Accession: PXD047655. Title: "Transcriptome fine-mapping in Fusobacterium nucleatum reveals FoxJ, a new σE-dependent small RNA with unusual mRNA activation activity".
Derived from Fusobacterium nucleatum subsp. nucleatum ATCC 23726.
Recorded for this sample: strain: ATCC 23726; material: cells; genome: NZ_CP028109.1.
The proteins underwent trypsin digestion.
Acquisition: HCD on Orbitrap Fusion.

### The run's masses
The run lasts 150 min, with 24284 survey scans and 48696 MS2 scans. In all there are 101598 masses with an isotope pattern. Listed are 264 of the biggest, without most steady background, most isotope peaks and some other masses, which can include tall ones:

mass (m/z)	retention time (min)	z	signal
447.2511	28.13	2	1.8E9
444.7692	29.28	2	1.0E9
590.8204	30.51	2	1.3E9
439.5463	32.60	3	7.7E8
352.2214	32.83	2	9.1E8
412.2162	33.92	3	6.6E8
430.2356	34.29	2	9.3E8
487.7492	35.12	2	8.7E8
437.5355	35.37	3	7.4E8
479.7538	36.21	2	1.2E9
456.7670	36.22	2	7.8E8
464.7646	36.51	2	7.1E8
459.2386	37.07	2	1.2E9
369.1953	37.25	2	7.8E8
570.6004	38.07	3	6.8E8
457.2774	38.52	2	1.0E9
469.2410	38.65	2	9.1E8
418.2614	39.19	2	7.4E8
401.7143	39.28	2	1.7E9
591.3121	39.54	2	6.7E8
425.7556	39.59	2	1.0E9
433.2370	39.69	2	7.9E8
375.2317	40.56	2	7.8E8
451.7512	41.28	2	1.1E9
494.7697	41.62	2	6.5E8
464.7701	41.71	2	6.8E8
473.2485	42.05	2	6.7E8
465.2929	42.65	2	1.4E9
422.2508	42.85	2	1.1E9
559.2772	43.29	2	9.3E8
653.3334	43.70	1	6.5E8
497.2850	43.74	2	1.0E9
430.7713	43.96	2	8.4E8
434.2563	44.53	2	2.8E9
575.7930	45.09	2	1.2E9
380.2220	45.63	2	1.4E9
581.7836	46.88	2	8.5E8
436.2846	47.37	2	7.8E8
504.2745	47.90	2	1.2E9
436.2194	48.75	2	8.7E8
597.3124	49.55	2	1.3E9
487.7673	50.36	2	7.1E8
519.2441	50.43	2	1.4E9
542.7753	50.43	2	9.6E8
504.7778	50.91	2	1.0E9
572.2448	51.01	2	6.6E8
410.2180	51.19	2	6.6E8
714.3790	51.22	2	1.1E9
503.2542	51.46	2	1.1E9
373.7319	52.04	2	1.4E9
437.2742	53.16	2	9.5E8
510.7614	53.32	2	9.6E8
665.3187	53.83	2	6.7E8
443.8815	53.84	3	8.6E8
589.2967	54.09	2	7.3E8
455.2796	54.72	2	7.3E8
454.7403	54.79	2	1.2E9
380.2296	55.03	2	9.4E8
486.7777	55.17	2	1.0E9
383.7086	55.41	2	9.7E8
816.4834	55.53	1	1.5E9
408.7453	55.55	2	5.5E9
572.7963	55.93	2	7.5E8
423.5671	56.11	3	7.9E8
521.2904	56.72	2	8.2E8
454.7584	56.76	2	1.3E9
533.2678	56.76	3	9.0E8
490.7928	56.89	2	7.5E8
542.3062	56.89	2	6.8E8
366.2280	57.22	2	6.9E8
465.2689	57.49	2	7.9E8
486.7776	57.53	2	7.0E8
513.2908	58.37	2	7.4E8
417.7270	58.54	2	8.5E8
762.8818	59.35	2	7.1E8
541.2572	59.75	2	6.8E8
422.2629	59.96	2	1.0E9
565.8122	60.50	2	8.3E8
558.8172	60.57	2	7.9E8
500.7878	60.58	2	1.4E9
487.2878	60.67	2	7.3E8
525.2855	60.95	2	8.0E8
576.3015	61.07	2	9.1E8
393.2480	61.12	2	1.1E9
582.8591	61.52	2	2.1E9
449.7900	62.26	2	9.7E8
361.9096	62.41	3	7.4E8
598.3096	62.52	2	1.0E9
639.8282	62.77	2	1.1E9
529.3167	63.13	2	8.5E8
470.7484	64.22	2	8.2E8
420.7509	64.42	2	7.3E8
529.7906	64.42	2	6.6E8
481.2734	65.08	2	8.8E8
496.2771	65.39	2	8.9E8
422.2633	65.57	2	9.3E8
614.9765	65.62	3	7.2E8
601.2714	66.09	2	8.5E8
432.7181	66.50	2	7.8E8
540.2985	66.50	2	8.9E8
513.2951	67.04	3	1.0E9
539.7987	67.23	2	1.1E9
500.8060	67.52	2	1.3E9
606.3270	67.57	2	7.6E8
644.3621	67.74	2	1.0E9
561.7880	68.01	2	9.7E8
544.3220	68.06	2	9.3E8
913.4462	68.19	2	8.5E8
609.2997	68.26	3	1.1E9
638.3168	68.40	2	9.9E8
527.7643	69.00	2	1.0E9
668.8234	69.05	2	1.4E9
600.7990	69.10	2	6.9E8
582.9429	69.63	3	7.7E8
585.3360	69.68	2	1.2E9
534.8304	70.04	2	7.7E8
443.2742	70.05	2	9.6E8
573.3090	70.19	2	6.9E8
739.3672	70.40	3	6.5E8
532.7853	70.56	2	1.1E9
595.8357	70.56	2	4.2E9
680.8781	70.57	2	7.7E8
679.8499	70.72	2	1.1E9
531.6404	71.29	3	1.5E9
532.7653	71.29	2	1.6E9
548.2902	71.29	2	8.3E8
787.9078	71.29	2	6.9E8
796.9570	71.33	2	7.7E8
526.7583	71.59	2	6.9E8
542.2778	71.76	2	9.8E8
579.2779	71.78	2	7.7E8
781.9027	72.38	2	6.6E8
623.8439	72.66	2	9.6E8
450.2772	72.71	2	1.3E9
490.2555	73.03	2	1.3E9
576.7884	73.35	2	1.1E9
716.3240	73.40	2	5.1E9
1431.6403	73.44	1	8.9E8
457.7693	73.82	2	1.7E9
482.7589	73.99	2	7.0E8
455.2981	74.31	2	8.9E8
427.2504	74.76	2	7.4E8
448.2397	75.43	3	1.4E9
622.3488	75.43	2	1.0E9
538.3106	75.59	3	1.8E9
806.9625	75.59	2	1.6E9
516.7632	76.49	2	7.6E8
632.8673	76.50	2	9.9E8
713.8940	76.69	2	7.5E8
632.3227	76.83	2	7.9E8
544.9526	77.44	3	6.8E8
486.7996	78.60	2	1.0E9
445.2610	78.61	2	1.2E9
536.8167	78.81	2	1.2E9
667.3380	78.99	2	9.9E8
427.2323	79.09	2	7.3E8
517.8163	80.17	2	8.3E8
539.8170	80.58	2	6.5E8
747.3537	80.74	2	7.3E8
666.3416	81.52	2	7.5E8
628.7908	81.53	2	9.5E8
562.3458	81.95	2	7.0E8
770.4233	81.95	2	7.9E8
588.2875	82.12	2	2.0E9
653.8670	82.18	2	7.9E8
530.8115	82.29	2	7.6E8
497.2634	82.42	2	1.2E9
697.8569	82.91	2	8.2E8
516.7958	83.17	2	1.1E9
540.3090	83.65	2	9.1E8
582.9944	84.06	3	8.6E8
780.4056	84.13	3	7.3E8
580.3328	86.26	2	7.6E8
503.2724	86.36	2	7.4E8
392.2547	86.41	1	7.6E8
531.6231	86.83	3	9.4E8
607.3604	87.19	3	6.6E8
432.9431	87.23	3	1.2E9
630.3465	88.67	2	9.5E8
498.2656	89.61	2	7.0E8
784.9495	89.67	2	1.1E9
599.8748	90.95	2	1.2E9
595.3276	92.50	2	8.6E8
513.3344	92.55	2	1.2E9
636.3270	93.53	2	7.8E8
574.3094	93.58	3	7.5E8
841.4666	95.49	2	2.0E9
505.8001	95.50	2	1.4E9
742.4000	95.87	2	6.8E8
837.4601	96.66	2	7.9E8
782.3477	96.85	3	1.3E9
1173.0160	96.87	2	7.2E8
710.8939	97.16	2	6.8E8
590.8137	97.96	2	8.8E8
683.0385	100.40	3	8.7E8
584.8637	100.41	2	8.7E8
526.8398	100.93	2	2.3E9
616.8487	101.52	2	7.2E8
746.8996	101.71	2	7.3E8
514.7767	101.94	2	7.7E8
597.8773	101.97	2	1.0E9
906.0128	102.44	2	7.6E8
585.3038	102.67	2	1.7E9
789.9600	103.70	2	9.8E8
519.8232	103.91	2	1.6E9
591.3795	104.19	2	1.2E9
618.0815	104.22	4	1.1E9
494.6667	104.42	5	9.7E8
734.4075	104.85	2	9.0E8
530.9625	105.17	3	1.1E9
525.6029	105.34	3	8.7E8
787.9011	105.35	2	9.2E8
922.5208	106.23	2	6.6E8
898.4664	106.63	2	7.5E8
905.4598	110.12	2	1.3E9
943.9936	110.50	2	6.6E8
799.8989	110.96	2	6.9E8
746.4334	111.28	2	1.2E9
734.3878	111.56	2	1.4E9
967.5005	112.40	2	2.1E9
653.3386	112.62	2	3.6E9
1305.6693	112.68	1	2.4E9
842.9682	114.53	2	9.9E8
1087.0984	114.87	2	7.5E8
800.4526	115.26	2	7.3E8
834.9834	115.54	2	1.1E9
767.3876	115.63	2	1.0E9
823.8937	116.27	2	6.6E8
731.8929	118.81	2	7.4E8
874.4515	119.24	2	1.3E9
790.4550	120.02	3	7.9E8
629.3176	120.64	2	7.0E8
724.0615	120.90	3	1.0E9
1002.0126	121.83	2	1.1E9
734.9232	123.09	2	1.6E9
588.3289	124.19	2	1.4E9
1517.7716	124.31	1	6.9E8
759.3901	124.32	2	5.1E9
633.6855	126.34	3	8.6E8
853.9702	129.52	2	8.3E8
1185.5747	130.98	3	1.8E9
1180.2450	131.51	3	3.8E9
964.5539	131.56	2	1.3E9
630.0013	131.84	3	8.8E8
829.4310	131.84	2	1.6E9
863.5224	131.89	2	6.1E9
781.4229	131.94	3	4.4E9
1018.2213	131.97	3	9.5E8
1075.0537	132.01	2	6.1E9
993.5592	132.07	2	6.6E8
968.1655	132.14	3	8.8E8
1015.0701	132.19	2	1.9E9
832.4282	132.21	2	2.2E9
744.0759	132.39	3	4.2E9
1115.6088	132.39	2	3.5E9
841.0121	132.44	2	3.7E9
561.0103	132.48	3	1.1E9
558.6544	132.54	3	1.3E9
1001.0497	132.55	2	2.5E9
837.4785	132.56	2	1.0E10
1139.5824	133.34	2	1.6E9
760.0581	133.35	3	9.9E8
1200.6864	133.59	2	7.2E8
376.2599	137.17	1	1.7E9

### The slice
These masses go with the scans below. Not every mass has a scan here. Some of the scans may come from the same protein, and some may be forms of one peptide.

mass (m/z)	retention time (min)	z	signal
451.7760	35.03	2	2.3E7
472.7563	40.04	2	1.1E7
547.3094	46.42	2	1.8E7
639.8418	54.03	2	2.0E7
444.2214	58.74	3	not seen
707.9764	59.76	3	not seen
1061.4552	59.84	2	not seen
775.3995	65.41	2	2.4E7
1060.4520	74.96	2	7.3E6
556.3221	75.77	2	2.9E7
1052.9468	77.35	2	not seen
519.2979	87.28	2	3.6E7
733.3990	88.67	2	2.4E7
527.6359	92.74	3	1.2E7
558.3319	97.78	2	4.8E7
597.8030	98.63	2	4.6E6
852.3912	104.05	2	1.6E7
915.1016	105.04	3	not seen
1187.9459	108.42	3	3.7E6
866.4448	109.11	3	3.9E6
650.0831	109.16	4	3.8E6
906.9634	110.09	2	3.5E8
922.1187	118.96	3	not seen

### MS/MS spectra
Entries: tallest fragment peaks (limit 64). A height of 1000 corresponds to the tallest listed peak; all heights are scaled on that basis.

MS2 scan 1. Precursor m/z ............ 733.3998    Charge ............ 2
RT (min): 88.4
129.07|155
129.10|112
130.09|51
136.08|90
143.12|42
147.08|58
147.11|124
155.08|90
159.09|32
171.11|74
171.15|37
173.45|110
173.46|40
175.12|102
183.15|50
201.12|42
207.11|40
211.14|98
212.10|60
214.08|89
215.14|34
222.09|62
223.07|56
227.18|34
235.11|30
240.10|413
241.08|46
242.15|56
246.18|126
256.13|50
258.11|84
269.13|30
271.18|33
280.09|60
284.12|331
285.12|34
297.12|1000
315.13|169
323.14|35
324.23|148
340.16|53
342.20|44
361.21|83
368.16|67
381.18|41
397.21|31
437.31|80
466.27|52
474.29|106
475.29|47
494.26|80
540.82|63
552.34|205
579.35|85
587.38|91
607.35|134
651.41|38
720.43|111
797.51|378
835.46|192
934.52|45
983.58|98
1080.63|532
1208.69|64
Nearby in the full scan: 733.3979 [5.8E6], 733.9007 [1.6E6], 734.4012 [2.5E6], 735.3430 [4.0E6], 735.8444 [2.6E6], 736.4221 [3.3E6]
Annotation: GA internal 129.07, y1-H2O 129.10, y1-NH3 130.09, y1 147.11, PG internal 155.08, PL-CO internal 183.15, PL internal 211.14, LL internal 227.18, b2-H2O 240.10, b2-NH3 241.08, y2 246.18, b2 258.11, PGE internal 284.12, b3-H2O 297.12, b3 315.13, PLL internal 324.23, LLD internal 342.20, y3 361.21, b4-H2O 368.16, PGEP internal 381.18, GEPL internal 397.21, PLLL internal 437.31, y4 474.29, PGEPL internal 494.26, y10(2+) 540.82, PLLLD internal 552.34, y5 587.38, PGEPLL internal 607.35, PLLLDV internal 651.41, y7 797.51, y9 983.58, y10 1080.63, y12 1208.69
Putative IDs:
  EQGAPGEPLLLDVK 0.99

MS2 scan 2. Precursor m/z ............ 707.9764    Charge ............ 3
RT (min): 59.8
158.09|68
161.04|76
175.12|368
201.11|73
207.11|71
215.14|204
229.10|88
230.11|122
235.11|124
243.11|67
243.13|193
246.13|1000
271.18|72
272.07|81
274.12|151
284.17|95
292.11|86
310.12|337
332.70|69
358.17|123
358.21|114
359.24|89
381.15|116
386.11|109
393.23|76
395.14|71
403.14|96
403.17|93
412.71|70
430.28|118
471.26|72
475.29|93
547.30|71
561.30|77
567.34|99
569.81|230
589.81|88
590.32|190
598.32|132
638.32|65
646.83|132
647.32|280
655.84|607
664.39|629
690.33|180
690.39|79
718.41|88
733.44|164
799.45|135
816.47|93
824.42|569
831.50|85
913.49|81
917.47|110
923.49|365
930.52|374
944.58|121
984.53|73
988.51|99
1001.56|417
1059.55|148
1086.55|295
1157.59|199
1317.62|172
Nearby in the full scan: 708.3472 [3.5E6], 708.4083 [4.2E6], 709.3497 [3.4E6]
Annotation: y1-NH3 158.09, y1 175.12, AY-CO internal 207.11, IE-CO internal 215.14, AY internal 235.11, NQ internal 243.11, IE internal 243.13, a2 246.13, y2-NH3 271.18, b2 274.12, y5(2+) 284.17, y6(2+) 332.70, y3 359.24, HAAI internal 393.23, C[+57.0215]AY internal 395.14, C[+57.0215]NQ internal 403.14, b3 403.17, y7(2+) 412.71, y4 430.28, y5 567.34, y6 664.39, y7 824.42, y8 923.49, y9 1086.55, y10 1157.59, y11 1317.62
Putative IDs:
  C[+57.0215]IEC[+57.0215]NQC[+57.0215]AYVC[+57.0215]PHAAIR 0.99

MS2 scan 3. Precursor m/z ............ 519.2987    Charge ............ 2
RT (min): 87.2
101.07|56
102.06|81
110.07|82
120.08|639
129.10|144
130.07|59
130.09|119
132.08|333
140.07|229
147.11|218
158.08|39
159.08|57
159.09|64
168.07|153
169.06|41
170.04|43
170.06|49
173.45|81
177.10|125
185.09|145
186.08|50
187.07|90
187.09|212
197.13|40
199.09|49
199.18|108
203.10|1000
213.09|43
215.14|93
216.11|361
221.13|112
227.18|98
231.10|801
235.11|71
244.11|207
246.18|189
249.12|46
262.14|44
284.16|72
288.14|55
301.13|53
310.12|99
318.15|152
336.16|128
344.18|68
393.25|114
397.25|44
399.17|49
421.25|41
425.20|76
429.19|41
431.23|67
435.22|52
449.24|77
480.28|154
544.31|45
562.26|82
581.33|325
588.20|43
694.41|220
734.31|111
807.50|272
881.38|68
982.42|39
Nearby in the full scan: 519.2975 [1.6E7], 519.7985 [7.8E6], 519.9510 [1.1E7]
Annotation: immonium E 102.06, immonium F 120.08, y1-H2O 129.10, y1-NH3 130.09, y1 147.11, LT-H2O internal 197.13, LL-CO internal 199.18, a2 203.10, b2-H2O 213.09, LT internal 215.14, LL internal 227.18, b2 231.10, SF internal 235.11, y2 246.18, TSF-H2O internal 318.15, TSF internal 336.16, b3 344.18, y3 393.25, TSFV internal 435.22, LTSF internal 449.24, y4 480.28, y5 581.33, y6 694.41, y7 807.50
Putative IDs:
  TELLTSFVK 0.99

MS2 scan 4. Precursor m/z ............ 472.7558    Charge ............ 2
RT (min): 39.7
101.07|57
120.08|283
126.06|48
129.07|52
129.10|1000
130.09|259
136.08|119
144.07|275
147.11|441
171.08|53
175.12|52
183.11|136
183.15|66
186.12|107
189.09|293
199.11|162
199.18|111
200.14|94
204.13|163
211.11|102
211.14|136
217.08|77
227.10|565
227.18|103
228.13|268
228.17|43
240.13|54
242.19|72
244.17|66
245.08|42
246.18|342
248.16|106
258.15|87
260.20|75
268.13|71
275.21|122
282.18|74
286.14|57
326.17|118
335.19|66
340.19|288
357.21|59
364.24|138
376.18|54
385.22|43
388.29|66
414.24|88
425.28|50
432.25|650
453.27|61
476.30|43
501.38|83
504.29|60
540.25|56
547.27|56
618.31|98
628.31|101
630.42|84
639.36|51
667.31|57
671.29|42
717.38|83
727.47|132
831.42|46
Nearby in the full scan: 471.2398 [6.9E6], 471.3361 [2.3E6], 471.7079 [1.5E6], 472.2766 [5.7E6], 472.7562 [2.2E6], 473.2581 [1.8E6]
Annotation: y1-H2O 129.10, y1-NH3 130.09, y1 147.11, a2 200.14, b2-NH3 211.11, b2 228.13, y2 248.16, VAD internal 286.14, y3 335.19, y4-H2O 414.24, y4 432.25, y5 547.27, y6 618.31, y7 717.38, y8 831.42
Putative IDs:
  LNVADPSTK 0.99

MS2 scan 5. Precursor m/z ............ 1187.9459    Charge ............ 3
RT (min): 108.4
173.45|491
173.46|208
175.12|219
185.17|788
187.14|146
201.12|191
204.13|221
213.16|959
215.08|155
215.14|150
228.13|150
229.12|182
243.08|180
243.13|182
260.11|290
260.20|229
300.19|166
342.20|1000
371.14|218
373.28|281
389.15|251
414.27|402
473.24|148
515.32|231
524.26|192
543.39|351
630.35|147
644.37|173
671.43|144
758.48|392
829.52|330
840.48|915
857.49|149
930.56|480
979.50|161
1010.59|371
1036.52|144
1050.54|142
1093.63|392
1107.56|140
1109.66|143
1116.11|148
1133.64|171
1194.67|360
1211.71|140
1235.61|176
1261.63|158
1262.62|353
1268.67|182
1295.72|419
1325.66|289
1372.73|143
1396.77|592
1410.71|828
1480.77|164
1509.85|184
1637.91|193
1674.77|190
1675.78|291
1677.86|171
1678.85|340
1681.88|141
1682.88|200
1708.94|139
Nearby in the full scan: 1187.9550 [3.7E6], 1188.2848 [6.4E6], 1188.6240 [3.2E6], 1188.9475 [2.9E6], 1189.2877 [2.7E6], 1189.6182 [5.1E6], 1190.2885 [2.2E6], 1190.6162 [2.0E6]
Annotation: a2 185.17, y3(2+) 187.14, TV internal 201.12, b2 213.16, LT internal 215.14, VE internal 229.12, MQ internal 260.11, y2 260.20, b3 342.20, EMQ-H2O internal 371.14, y3 373.28, EMQ internal 389.15, b4 473.24, y5 543.39, y7 758.48, y8 829.52, y9 930.56, y10 1093.63, y22(2+) 1116.11, y11 1194.67, y12 1295.72, y29(2+) 1372.73, y13 1396.77, y31(2+) 1480.77, y14 1509.85, y16 1637.91, y17 1708.94
Putative IDs:
  LVEMQSEGGAAGTVHGSLQAGALTTTYTASQGLLLK picked at isotope +1 0.85

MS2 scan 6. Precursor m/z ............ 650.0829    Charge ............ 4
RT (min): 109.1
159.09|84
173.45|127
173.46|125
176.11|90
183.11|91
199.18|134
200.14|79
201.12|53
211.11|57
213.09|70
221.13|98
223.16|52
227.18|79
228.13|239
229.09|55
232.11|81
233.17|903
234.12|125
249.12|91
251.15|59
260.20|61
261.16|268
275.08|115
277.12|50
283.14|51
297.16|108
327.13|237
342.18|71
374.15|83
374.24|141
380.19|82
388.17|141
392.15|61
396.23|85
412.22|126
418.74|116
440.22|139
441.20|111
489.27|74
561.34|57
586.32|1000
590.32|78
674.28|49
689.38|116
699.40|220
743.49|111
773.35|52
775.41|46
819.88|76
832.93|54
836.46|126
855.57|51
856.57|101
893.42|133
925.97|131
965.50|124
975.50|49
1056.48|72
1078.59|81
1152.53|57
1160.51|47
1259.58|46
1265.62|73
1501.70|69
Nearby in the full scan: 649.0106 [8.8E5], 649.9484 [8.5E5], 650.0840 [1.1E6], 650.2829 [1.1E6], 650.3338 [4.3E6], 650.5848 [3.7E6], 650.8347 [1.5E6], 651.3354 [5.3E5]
Annotation: immonium W 159.09, LL-CO internal 199.18, LN-CO internal 200.14, PD internal 213.09, HI-CO internal 223.16, LL internal 227.18, LN internal 228.13, a2 233.17, HI internal 251.15, y2 260.20, b2 261.16, NC[+57.0215] internal 275.08, PDN internal 327.13, NC[+57.0215]V internal 374.15, b3 374.24, LEH internal 380.19, LNC[+57.0215] internal 388.17, y7(2+) 418.74, IPDN internal 440.22, y4 489.27, y5 586.32, y6 699.40, y13(2+) 775.41, y14(2+) 832.93, y7 836.46, y15(2+) 925.97, y8 965.50, y16(2+) 975.50, y9 1078.59, b12-H2O 1501.70
Putative IDs:
  FLLNC[+57.0215]VWDKDEVLEHIPDNIK 0.99

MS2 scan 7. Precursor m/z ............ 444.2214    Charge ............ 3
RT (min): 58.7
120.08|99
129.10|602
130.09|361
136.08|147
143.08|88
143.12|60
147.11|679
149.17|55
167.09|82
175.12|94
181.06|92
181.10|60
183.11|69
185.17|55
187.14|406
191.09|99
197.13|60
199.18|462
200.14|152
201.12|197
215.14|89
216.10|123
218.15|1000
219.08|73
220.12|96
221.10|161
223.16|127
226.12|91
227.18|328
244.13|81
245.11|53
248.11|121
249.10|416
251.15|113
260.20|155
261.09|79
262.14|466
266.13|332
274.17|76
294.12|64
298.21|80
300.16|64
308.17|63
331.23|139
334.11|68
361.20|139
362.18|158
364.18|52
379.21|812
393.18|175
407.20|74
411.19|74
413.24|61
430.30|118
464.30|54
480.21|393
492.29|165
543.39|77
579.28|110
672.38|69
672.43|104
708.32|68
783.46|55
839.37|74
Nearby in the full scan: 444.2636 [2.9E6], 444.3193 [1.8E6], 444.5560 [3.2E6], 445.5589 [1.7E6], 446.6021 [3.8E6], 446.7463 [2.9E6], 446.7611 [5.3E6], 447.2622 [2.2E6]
Annotation: y1-H2O 129.10, y1-NH3 130.09, y1 147.11, y2-H2O 244.13, y2-NH3 245.11, y2 262.14, SMD internal 334.11, b3-H2O 361.20, b3-NH3 362.18, b3 379.21, y3 393.18, a4 464.30, y4 480.21, b4 492.29, y5 579.28, y6 708.32, y7 839.37
Putative IDs:
  IQHIMEVSMDK 0.99

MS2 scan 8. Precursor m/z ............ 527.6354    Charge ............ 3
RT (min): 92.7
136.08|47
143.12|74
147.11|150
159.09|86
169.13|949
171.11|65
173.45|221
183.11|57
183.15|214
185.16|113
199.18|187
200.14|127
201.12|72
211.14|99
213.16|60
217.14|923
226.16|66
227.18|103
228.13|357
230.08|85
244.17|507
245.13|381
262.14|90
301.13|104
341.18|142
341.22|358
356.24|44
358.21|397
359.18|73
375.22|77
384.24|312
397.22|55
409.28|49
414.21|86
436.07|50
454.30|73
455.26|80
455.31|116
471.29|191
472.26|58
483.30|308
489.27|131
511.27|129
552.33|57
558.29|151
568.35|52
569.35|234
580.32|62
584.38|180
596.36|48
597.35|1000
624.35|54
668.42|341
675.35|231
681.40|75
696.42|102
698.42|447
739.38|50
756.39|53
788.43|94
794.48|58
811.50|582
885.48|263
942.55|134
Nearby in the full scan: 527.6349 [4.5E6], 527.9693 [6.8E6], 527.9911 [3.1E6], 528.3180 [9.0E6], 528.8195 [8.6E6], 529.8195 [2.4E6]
Annotation: y1 147.11, immonium W 159.09, GVA internal 228.13, y2 262.14, a4 356.24, y3 375.22, b4 384.24, PIW internal 397.22, IWN internal 414.21, a5 455.31, b5 483.30, y4 489.27, PIWN internal 511.27, a6 569.35, b6-NH3 580.32, b6 597.35, PIWNL internal 624.35, a7 668.42, y5 675.35, b7 696.42, PIWNLD internal 739.38, y6 788.43, y7 885.48
Putative IDs:
  RGVAVNVPIWNLDK 0.99
Likely co-fragmented peptide: LMLNLINPK/2 at m/z 528.32, with y2 244.17, b2 245.13, y3 358.21, y4 471.29, b4 472.26, y5 584.38, y6 698.42, y7 811.50, y8 942.55

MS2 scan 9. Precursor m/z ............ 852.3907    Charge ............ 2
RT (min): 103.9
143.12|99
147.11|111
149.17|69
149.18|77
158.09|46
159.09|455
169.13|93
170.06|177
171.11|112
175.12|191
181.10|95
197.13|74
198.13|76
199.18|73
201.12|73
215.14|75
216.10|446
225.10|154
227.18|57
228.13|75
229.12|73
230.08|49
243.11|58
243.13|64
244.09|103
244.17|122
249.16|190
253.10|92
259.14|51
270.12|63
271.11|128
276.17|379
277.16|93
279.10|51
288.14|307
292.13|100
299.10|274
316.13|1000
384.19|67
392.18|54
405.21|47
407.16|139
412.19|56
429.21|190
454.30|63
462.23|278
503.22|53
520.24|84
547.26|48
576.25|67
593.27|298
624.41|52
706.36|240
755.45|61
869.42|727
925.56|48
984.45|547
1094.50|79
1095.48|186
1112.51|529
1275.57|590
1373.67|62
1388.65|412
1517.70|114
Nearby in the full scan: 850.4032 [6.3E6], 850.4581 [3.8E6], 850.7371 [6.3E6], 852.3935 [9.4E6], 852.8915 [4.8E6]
Annotation: y1-NH3 158.09, immonium W 159.09, y1 175.12, EL-CO internal 215.14, EL internal 243.13, QD internal 244.09, LY-CO internal 249.16, y2-NH3 259.14, y2 276.17, LY internal 277.16, DY internal 279.10, a2 288.14, YQ internal 292.13, b2 316.13, DYL internal 392.18, y3 405.21, YQD internal 407.16, b3 429.21, y4 462.23, LYQD internal 520.24, y5-NH3 576.25, y5 593.27, y6 706.36, y7 869.42, y8 984.45, y9-NH3 1095.48, y9 1112.51, y10 1275.57, y11 1388.65, y12 1517.70
Putative IDs:
  WELYQDYLMGETR 0.99

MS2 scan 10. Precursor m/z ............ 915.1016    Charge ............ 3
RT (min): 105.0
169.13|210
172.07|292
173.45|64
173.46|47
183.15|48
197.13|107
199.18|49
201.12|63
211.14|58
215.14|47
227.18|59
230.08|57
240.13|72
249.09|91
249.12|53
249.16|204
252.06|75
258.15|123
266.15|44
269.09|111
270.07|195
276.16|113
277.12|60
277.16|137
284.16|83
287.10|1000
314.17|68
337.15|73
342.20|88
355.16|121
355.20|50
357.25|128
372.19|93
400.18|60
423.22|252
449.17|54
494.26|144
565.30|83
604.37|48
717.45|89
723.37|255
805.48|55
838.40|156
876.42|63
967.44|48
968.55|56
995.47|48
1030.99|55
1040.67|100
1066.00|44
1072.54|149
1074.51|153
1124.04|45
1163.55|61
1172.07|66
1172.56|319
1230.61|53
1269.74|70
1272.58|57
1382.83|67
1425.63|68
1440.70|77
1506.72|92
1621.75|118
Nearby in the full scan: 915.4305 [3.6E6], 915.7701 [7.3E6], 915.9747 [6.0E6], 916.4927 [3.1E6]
Annotation: PV-CO internal 169.13, b2 172.07, LP-CO internal 183.15, PV internal 197.13, LP internal 211.14, ND internal 230.08, TF internal 249.12, y2-H2O 258.15, PVS-H2O internal 266.15, b3-H2O 269.09, b3-NH3 270.07, y2 276.16, FE internal 277.12, PVS internal 284.16, b3 287.10, PVSA internal 355.20, a4 372.19, b4 400.18, y3 423.22, FEN[+0.9840]G internal 449.17, y4 494.26, y5 565.30, y7 723.37, y8 838.40, y9 967.44, y18(2+) 995.47, y19(2+) 1030.99, y20(2+) 1074.51, y21(2+) 1124.04, y22-H2O(2+) 1163.55, y22(2+) 1172.56, y12 1272.58
Putative IDs:
  GNDLPVSAFLGREDGTFEN[+0.9840]GTAAFEK 0.99

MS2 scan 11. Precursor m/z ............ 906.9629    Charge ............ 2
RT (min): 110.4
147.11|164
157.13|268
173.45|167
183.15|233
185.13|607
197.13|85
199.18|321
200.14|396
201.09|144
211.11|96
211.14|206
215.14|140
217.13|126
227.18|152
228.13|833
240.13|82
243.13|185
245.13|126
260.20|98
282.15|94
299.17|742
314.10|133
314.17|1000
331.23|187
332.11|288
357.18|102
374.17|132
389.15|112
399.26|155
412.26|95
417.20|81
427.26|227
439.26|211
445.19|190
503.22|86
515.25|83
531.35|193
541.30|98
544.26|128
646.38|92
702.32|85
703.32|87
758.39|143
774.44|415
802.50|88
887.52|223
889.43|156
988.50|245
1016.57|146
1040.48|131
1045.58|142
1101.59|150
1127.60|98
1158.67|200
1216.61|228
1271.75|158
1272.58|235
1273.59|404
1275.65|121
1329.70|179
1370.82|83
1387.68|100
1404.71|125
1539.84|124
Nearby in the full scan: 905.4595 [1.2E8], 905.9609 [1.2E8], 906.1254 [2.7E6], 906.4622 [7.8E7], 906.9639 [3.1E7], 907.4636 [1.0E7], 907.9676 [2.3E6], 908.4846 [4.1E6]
Annotation: none
Putative IDs: unknown

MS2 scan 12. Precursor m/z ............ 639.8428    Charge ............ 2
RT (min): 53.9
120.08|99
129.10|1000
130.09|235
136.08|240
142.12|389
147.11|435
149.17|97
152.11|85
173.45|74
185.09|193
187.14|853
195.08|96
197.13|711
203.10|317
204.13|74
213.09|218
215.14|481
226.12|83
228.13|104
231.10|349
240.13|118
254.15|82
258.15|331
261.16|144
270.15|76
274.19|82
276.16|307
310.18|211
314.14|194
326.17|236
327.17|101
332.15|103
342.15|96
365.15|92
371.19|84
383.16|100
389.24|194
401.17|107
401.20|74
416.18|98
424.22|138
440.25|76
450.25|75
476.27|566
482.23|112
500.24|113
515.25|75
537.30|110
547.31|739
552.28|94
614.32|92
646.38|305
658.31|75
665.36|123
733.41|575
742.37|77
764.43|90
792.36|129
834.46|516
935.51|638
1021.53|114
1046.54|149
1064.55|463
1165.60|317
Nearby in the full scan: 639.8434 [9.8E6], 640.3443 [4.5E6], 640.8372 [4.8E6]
Annotation: y1-H2O 129.10, y1-NH3 130.09, immonium Y 136.08, y1 147.11, y2 310.18, b4 416.18, y3 424.22, b5 515.25, y4 537.30, b6 614.32, y5 665.36, b7 742.37, y6 764.43
Putative IDs:
  KGDDVVQLNYK 0.90
Likely co-fragmented peptide: ITETTSVASIEK/2 at m/z 639.84, with b2 215.14, y2 276.16, y3 389.24, y4 476.27, y5 547.31, y6 646.38, y7 733.41, y8 834.46, y9 935.51, y10 1064.55, y11 1165.60

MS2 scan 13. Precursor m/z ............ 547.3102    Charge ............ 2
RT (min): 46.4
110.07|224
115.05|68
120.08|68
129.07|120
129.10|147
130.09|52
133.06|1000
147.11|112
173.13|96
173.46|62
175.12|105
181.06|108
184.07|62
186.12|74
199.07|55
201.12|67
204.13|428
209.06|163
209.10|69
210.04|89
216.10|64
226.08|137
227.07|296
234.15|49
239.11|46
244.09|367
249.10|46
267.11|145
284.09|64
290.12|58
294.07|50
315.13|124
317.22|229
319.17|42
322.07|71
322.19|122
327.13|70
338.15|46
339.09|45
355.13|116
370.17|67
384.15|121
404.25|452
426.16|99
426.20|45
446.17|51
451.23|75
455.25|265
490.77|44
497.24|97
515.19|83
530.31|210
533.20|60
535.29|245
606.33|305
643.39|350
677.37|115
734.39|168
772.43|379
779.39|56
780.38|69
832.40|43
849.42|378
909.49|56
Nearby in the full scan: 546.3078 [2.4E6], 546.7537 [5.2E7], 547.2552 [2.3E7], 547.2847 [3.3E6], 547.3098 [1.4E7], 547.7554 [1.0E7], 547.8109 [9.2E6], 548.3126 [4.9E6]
Annotation: immonium H 110.07, y1 175.12, b3 322.19, b4 451.23, y8(2+) 455.25, y9(2+) 490.77, y5 530.31, y6 643.39, y7 772.43, y8 909.49
Putative IDs:
  LAHEIGLGQR 0.99

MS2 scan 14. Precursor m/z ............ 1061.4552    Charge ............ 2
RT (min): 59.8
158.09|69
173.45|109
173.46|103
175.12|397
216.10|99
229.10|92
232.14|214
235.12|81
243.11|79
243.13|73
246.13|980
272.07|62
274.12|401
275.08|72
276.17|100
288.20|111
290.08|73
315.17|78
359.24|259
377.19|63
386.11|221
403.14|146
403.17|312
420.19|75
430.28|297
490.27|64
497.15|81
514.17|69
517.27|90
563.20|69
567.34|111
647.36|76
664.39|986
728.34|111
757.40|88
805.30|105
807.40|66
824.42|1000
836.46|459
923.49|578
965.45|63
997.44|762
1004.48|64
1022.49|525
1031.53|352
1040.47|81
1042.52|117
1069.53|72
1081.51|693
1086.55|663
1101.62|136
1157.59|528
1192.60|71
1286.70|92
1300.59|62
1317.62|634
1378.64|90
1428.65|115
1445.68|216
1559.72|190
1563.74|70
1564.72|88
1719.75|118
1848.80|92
The same neutral mass as scan 2, at another charge and at about the same time. Shared peaks include that scan's y4, y5, y6, y7, y8, y9, y10 and y11.
Annotation: y1-NH3 158.09, y1 175.12, PH internal 235.12, NQ internal 243.11, IE internal 243.13, a2 246.13, EC[+57.0215]-H2O internal 272.07, b2 274.12, C[+57.0215]N internal 275.08, y2 288.20, EC[+57.0215] internal 290.08, y3 359.24, PHAA internal 377.19, C[+57.0215]NQ internal 403.14, b3 403.17, y4 430.28, PHAAI internal 490.27, b4 563.20, y5 567.34, y6-NH3 647.36, y6 664.39, b6 805.30, y7-NH3 807.40, y7 824.42, y8 923.49, y9-NH3 1069.53, y9 1086.55, y10 1157.59, y11-NH3 1300.59, y11 1317.62, y12-NH3 1428.65, y12 1445.68, y13 1559.72, y14 1719.75, y15 1848.80
Putative IDs:
  C[+57.0215]IEC[+57.0215]NQC[+57.0215]AYVC[+57.0215]PHAAIR 0.99

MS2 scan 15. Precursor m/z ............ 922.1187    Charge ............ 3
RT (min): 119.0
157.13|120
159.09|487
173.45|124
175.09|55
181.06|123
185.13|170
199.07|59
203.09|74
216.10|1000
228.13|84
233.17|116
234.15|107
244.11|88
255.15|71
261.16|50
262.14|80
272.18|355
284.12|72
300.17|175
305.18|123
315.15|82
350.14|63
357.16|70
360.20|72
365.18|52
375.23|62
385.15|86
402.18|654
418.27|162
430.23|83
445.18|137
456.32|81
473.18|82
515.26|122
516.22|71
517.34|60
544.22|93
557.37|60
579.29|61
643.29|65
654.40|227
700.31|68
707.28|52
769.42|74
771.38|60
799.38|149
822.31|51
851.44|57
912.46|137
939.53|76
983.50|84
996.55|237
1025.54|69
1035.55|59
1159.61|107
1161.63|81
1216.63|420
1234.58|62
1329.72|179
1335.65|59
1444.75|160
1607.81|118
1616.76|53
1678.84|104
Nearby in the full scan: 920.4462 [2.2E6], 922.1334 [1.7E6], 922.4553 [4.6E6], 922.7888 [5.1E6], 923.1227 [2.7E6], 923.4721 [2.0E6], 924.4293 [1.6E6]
Annotation: LA-CO internal 157.13, immonium W 159.09, LA internal 185.13, b2-NH3 199.07, b2 216.10, GGL internal 228.13, y2 234.15, GW internal 244.11, WI-CO internal 272.18, WI internal 300.17, y3 305.18, QW internal 315.15, AYD internal 350.14, b3-NH3 385.15, b3 402.18, y4 418.27, b4 515.26, y5 517.34, y6 654.40, y7 769.42, y9 939.53, y10 996.55, y11 1159.61, y12 1216.63, y13 1329.72, y14 1444.75, y15 1607.81, y16 1678.84
Putative IDs:
  SQWIVGGDGWAYDIGYGGLDHVLASK 0.99

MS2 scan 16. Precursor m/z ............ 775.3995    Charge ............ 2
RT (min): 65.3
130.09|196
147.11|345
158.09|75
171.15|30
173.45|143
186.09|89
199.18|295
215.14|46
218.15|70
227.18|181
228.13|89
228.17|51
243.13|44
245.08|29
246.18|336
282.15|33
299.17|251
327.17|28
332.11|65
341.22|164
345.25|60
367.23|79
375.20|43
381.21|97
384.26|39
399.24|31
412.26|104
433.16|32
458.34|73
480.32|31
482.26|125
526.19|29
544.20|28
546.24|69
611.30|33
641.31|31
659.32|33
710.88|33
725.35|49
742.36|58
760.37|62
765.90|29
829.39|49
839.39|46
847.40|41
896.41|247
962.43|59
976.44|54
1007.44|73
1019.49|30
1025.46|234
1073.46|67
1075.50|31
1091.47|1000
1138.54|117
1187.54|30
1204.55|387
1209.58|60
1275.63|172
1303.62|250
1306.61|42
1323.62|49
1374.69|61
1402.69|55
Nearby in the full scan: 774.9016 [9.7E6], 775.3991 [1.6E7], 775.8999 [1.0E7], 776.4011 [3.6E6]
Annotation: y1-NH3 130.09, y1 147.11, a2 199.18, y2 218.15, b2 227.18, LNA internal 299.17, b3 341.22, y3 381.21, a4 384.26, b4 412.26, y4 482.26, y5 611.30, y6 725.35, y7 839.39, y8 896.41, y9-H2O 1007.44, y9 1025.46, y10 1138.54, y11 1209.58, y12 1323.62
Putative IDs:
  ILNALEGNNETYAK 0.99
Likely co-fragmented peptide: EIREMTSEDLVVK/2 at m/z 774.90, with b2 243.13, y2 246.18, y3 345.25, b3 399.24, y4 458.34, b5 659.32, b6 760.37, b7 847.40, b8 976.44, b9 1091.47, b10 1204.55, b11 1303.62, b12 1402.69

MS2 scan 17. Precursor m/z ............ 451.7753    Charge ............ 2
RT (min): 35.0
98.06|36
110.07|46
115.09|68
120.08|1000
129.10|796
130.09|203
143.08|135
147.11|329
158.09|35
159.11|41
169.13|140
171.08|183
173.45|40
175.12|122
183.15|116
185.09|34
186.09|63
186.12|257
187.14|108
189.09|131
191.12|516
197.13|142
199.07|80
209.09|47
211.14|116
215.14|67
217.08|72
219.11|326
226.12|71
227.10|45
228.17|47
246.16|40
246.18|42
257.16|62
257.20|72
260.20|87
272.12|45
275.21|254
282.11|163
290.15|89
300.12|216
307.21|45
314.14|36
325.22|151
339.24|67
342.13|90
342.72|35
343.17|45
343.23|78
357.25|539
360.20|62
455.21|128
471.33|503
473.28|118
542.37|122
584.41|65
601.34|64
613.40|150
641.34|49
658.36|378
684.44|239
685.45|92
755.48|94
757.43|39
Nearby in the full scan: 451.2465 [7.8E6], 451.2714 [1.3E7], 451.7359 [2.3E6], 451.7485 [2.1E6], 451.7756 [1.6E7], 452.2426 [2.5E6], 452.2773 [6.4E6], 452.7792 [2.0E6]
Annotation: immonium F 120.08, y1-H2O 129.10, y1-NH3 130.09, y1 147.11, a2 191.12, b2 219.11, AGK internal 257.16, y2 260.20, b3 290.15, y6(2+) 307.21, y3-H2O 339.24, y7(2+) 342.72, b4-H2O 343.17, y3 357.25, y5 542.37, y6 613.40, y7 684.44, y8 755.48
Putative IDs:
  FAAAGKPLK 0.99

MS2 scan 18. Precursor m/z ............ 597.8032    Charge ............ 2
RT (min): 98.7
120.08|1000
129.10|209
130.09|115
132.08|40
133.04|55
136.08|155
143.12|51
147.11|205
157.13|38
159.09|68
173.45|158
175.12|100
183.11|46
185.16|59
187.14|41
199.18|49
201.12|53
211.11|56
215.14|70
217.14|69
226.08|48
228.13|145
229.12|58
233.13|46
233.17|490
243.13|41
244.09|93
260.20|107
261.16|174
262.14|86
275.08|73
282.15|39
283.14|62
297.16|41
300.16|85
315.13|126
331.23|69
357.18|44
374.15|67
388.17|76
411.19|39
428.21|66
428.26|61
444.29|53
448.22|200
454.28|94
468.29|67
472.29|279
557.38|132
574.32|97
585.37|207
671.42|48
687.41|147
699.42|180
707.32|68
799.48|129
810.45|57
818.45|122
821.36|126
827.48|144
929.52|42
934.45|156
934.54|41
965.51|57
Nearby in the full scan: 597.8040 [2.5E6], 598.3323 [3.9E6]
Annotation: immonium F 120.08, y1-H2O 129.10, y1-NH3 130.09, immonium C(cam) 133.04, y1 147.11, immonium W 159.09, a2 233.17, b2 261.16, y2 262.14, NC[+57.0215]V internal 374.15, LNC[+57.0215] internal 388.17, y6(2+) 411.19, y3 448.22, y5 707.32, y6 821.36, y7 934.45
Putative IDs:
  FLLNC[+57.0215]VWDK 0.99
Likely co-fragmented peptide: RLTTLNQFMLNEALK/3 at m/z 598.00, with y2 260.20, y3 331.23, b4 472.29, y5 574.32, b5 585.37, y6 687.41, b6 699.42, y7 818.45, b7 827.48, y8 965.51

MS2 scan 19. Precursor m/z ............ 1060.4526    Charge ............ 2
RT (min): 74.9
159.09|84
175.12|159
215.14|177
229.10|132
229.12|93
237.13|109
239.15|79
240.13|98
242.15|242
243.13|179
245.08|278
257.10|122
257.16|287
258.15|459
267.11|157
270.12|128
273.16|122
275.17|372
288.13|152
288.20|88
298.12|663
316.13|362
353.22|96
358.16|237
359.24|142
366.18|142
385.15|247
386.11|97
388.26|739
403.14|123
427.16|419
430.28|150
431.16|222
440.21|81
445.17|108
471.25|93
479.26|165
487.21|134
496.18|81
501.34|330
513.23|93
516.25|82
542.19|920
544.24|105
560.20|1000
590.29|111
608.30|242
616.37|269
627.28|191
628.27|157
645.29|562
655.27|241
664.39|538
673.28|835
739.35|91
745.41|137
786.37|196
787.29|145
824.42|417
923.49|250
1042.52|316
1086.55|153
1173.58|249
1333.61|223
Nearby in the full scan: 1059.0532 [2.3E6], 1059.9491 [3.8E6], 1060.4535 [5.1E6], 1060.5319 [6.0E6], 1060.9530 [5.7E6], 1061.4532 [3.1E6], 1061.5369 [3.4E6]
Annotation: y1 175.12, y2 288.20, y3 359.24, b3 385.15, y4 430.28, y6 664.39, b6 787.29, y7 824.42, y8 923.49, y9 1086.55, y10 1173.58, y11 1333.61
Putative IDs:
  C[+57.0215]IE[-18.0106]C[+57.0215]NQC[+57.0215]SYVC[+57.0215]PHAAIR 0.90

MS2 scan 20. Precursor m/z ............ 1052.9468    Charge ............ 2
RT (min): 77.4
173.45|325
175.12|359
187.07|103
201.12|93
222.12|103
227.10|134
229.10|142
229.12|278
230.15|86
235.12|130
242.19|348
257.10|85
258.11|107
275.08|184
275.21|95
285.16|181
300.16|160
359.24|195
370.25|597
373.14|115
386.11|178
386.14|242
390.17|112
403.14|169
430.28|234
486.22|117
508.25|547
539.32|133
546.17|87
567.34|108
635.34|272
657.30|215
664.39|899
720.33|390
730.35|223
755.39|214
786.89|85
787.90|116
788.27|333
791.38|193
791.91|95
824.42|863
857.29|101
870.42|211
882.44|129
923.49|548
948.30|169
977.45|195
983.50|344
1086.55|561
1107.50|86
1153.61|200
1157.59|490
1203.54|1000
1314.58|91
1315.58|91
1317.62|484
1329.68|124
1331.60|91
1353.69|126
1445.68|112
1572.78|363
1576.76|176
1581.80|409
Relative to scan 14, this peptide measures about 17.02 Da lighter. Recurring here: that scan's y5, y6, y7, y8, y9, y10, y11 and y12. Moved by the same mass: scan 14's b3 to 386.14, b4 to 546.17, b6 to 788.27.
Annotation: y1 175.12, a2 229.10, b2 257.10, y3 359.24, b3 386.14, C[+57.0215]NQ internal 403.14, y4 430.28, b4 546.17, y5 567.34, y6 664.39, b6 788.27, y7 824.42, y8 923.49, b7 948.30, y9 1086.55, y10 1157.59, y11 1317.62, y12 1445.68
Putative IDs:
  C[+39.9949]IEC[+57.0215]NQC[+57.0215]AYVC[+57.0215]PHAAIR 0.75

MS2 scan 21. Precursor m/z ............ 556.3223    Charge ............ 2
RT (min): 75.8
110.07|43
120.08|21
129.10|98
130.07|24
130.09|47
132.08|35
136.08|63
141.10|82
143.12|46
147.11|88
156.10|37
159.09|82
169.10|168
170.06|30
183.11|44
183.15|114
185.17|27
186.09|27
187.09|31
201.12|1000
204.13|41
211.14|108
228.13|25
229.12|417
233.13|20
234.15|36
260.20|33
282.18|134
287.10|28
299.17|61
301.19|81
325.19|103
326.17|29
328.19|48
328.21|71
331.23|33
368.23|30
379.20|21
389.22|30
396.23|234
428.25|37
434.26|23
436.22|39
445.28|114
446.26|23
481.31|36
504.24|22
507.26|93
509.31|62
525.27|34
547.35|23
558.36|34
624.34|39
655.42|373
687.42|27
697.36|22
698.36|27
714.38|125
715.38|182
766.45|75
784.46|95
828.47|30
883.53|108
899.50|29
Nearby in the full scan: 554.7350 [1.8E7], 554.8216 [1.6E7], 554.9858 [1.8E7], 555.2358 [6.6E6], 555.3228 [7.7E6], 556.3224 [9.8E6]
Annotation: y1-H2O 129.10, y1-NH3 130.09, y1 147.11, PI-CO internal 183.15, NA internal 186.09, a2 201.12, PI internal 211.14, IN internal 228.13, b2 229.12, y2 260.20, INA internal 299.17, PIN internal 325.19, VEP internal 326.17, b3 328.19, y6(2+) 328.21, y3 331.23, PINA internal 396.23, y4-NH3 428.25, y4 445.28, PINAI internal 509.31, y5 558.36, y6 655.42, y7-H2O 766.45, y7 784.46, y8 883.53
Putative IDs:
  DIVEPINAIK 0.99

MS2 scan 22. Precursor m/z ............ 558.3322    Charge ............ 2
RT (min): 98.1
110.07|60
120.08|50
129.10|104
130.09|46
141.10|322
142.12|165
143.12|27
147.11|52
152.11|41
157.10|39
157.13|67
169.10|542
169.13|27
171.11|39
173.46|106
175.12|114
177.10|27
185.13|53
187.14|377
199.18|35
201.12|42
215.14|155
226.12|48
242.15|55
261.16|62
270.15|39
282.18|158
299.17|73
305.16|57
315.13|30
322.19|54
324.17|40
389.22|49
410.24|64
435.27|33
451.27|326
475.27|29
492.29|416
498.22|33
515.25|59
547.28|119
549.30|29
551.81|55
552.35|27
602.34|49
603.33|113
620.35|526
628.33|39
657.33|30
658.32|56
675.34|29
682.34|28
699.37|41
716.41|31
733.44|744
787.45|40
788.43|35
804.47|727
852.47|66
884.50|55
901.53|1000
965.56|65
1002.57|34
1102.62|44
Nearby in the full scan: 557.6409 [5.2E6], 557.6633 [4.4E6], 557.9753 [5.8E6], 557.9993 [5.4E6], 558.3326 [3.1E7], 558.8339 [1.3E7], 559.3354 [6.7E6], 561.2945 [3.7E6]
Annotation: immonium F 120.08, PA-CO internal 141.10, GL-CO internal 143.12, AL-CO internal 157.13, PA internal 169.10, GL internal 171.11, y1 175.12, AL internal 185.13, a2 187.14, b2 215.14, LQ internal 242.15, TPA internal 270.15, PAL internal 282.18, LQG internal 299.17, y2-NH3 305.16, y2 322.19, PALQ internal 410.24, y3 435.27, y8(2+) 451.27, y4-NH3 475.27, y4 492.29, y5-NH3 603.33, y5 620.35, y6-NH3 716.41, y6 733.44, y7-NH3 787.45, y7 804.47, y8-NH3 884.50, y8 901.53, y9 1002.57
Putative IDs:
  ITPALQGLFR 0.99
Likely co-fragmented peptide: VGLISVHLFRPFSAK/3 at m/z 557.66, with y1 147.11, b2 157.10, y5 549.30, y7 852.47, y8 965.56, y9 1102.62

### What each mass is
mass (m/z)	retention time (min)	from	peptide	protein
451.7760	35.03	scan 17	FAAAGKPLK	nifJ
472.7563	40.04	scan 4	LNVADPSTK	nifJ
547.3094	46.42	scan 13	LAHEIGLGQR	nifJ
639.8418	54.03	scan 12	KGDDVVQLNYK	nifJ
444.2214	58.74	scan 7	IQHIMEVSMDK	nifJ
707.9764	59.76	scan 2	C[+57.0215]IEC[+57.0215]NQC[+57.0215]AYVC[+57.0215]PHAAIR	nifJ
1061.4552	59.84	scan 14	C[+57.0215]IEC[+57.0215]NQC[+57.0215]AYVC[+57.0215]PHAAIR	nifJ
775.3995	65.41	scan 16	ILNALEGNNETYAK	nifJ
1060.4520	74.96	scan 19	C[+57.0215]IE[-18.0106]C[+57.0215]NQC[+57.0215]SYVC[+57.0215]PHAAIR	a variant or close relative of nifJ
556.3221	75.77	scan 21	DIVEPINAIK	nifJ
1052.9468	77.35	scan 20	C[+39.9949]IEC[+57.0215]NQC[+57.0215]AYVC[+57.0215]PHAAIR (uncertain)	nifJ, if the peptide is right
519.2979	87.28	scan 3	TELLTSFVK	nifJ
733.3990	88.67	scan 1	EQGAPGEPLLLDVK	nifJ
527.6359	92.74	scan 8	RGVAVNVPIWNLDK	nifJ
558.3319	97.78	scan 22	ITPALQGLFR	nifJ
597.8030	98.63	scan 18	FLLNC[+57.0215]VWDK	nifJ
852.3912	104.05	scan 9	WELYQDYLMGETR	nifJ
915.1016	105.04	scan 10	GNDLPVSAFLGREDGTFEN[+0.9840]GTAAFEK	nifJ
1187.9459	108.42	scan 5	LVEMQSEGGAAGTVHGSLQAGALTTTYTASQGLLLK picked at isotope +1	nifJ
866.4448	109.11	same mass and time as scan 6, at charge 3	FLLNC[+57.0215]VWDKDEVLEHIPDNIK	nifJ
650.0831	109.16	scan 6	FLLNC[+57.0215]VWDKDEVLEHIPDNIK	nifJ
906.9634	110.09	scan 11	unknown	-
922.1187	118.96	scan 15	SQWIVGGDGWAYDIGYGGLDHVLASK	nifJ

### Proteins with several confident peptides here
- Scans 1, 2, 3, 4, 6, 7, 8, 9, 10, 12, 13, 14, 15, 16, 17, 18, 19, 21 and 22: 18 peptides of Pyruvate synthase (nifJ, D5RDA3) or of its close relatives. Scan 20 may belong here too.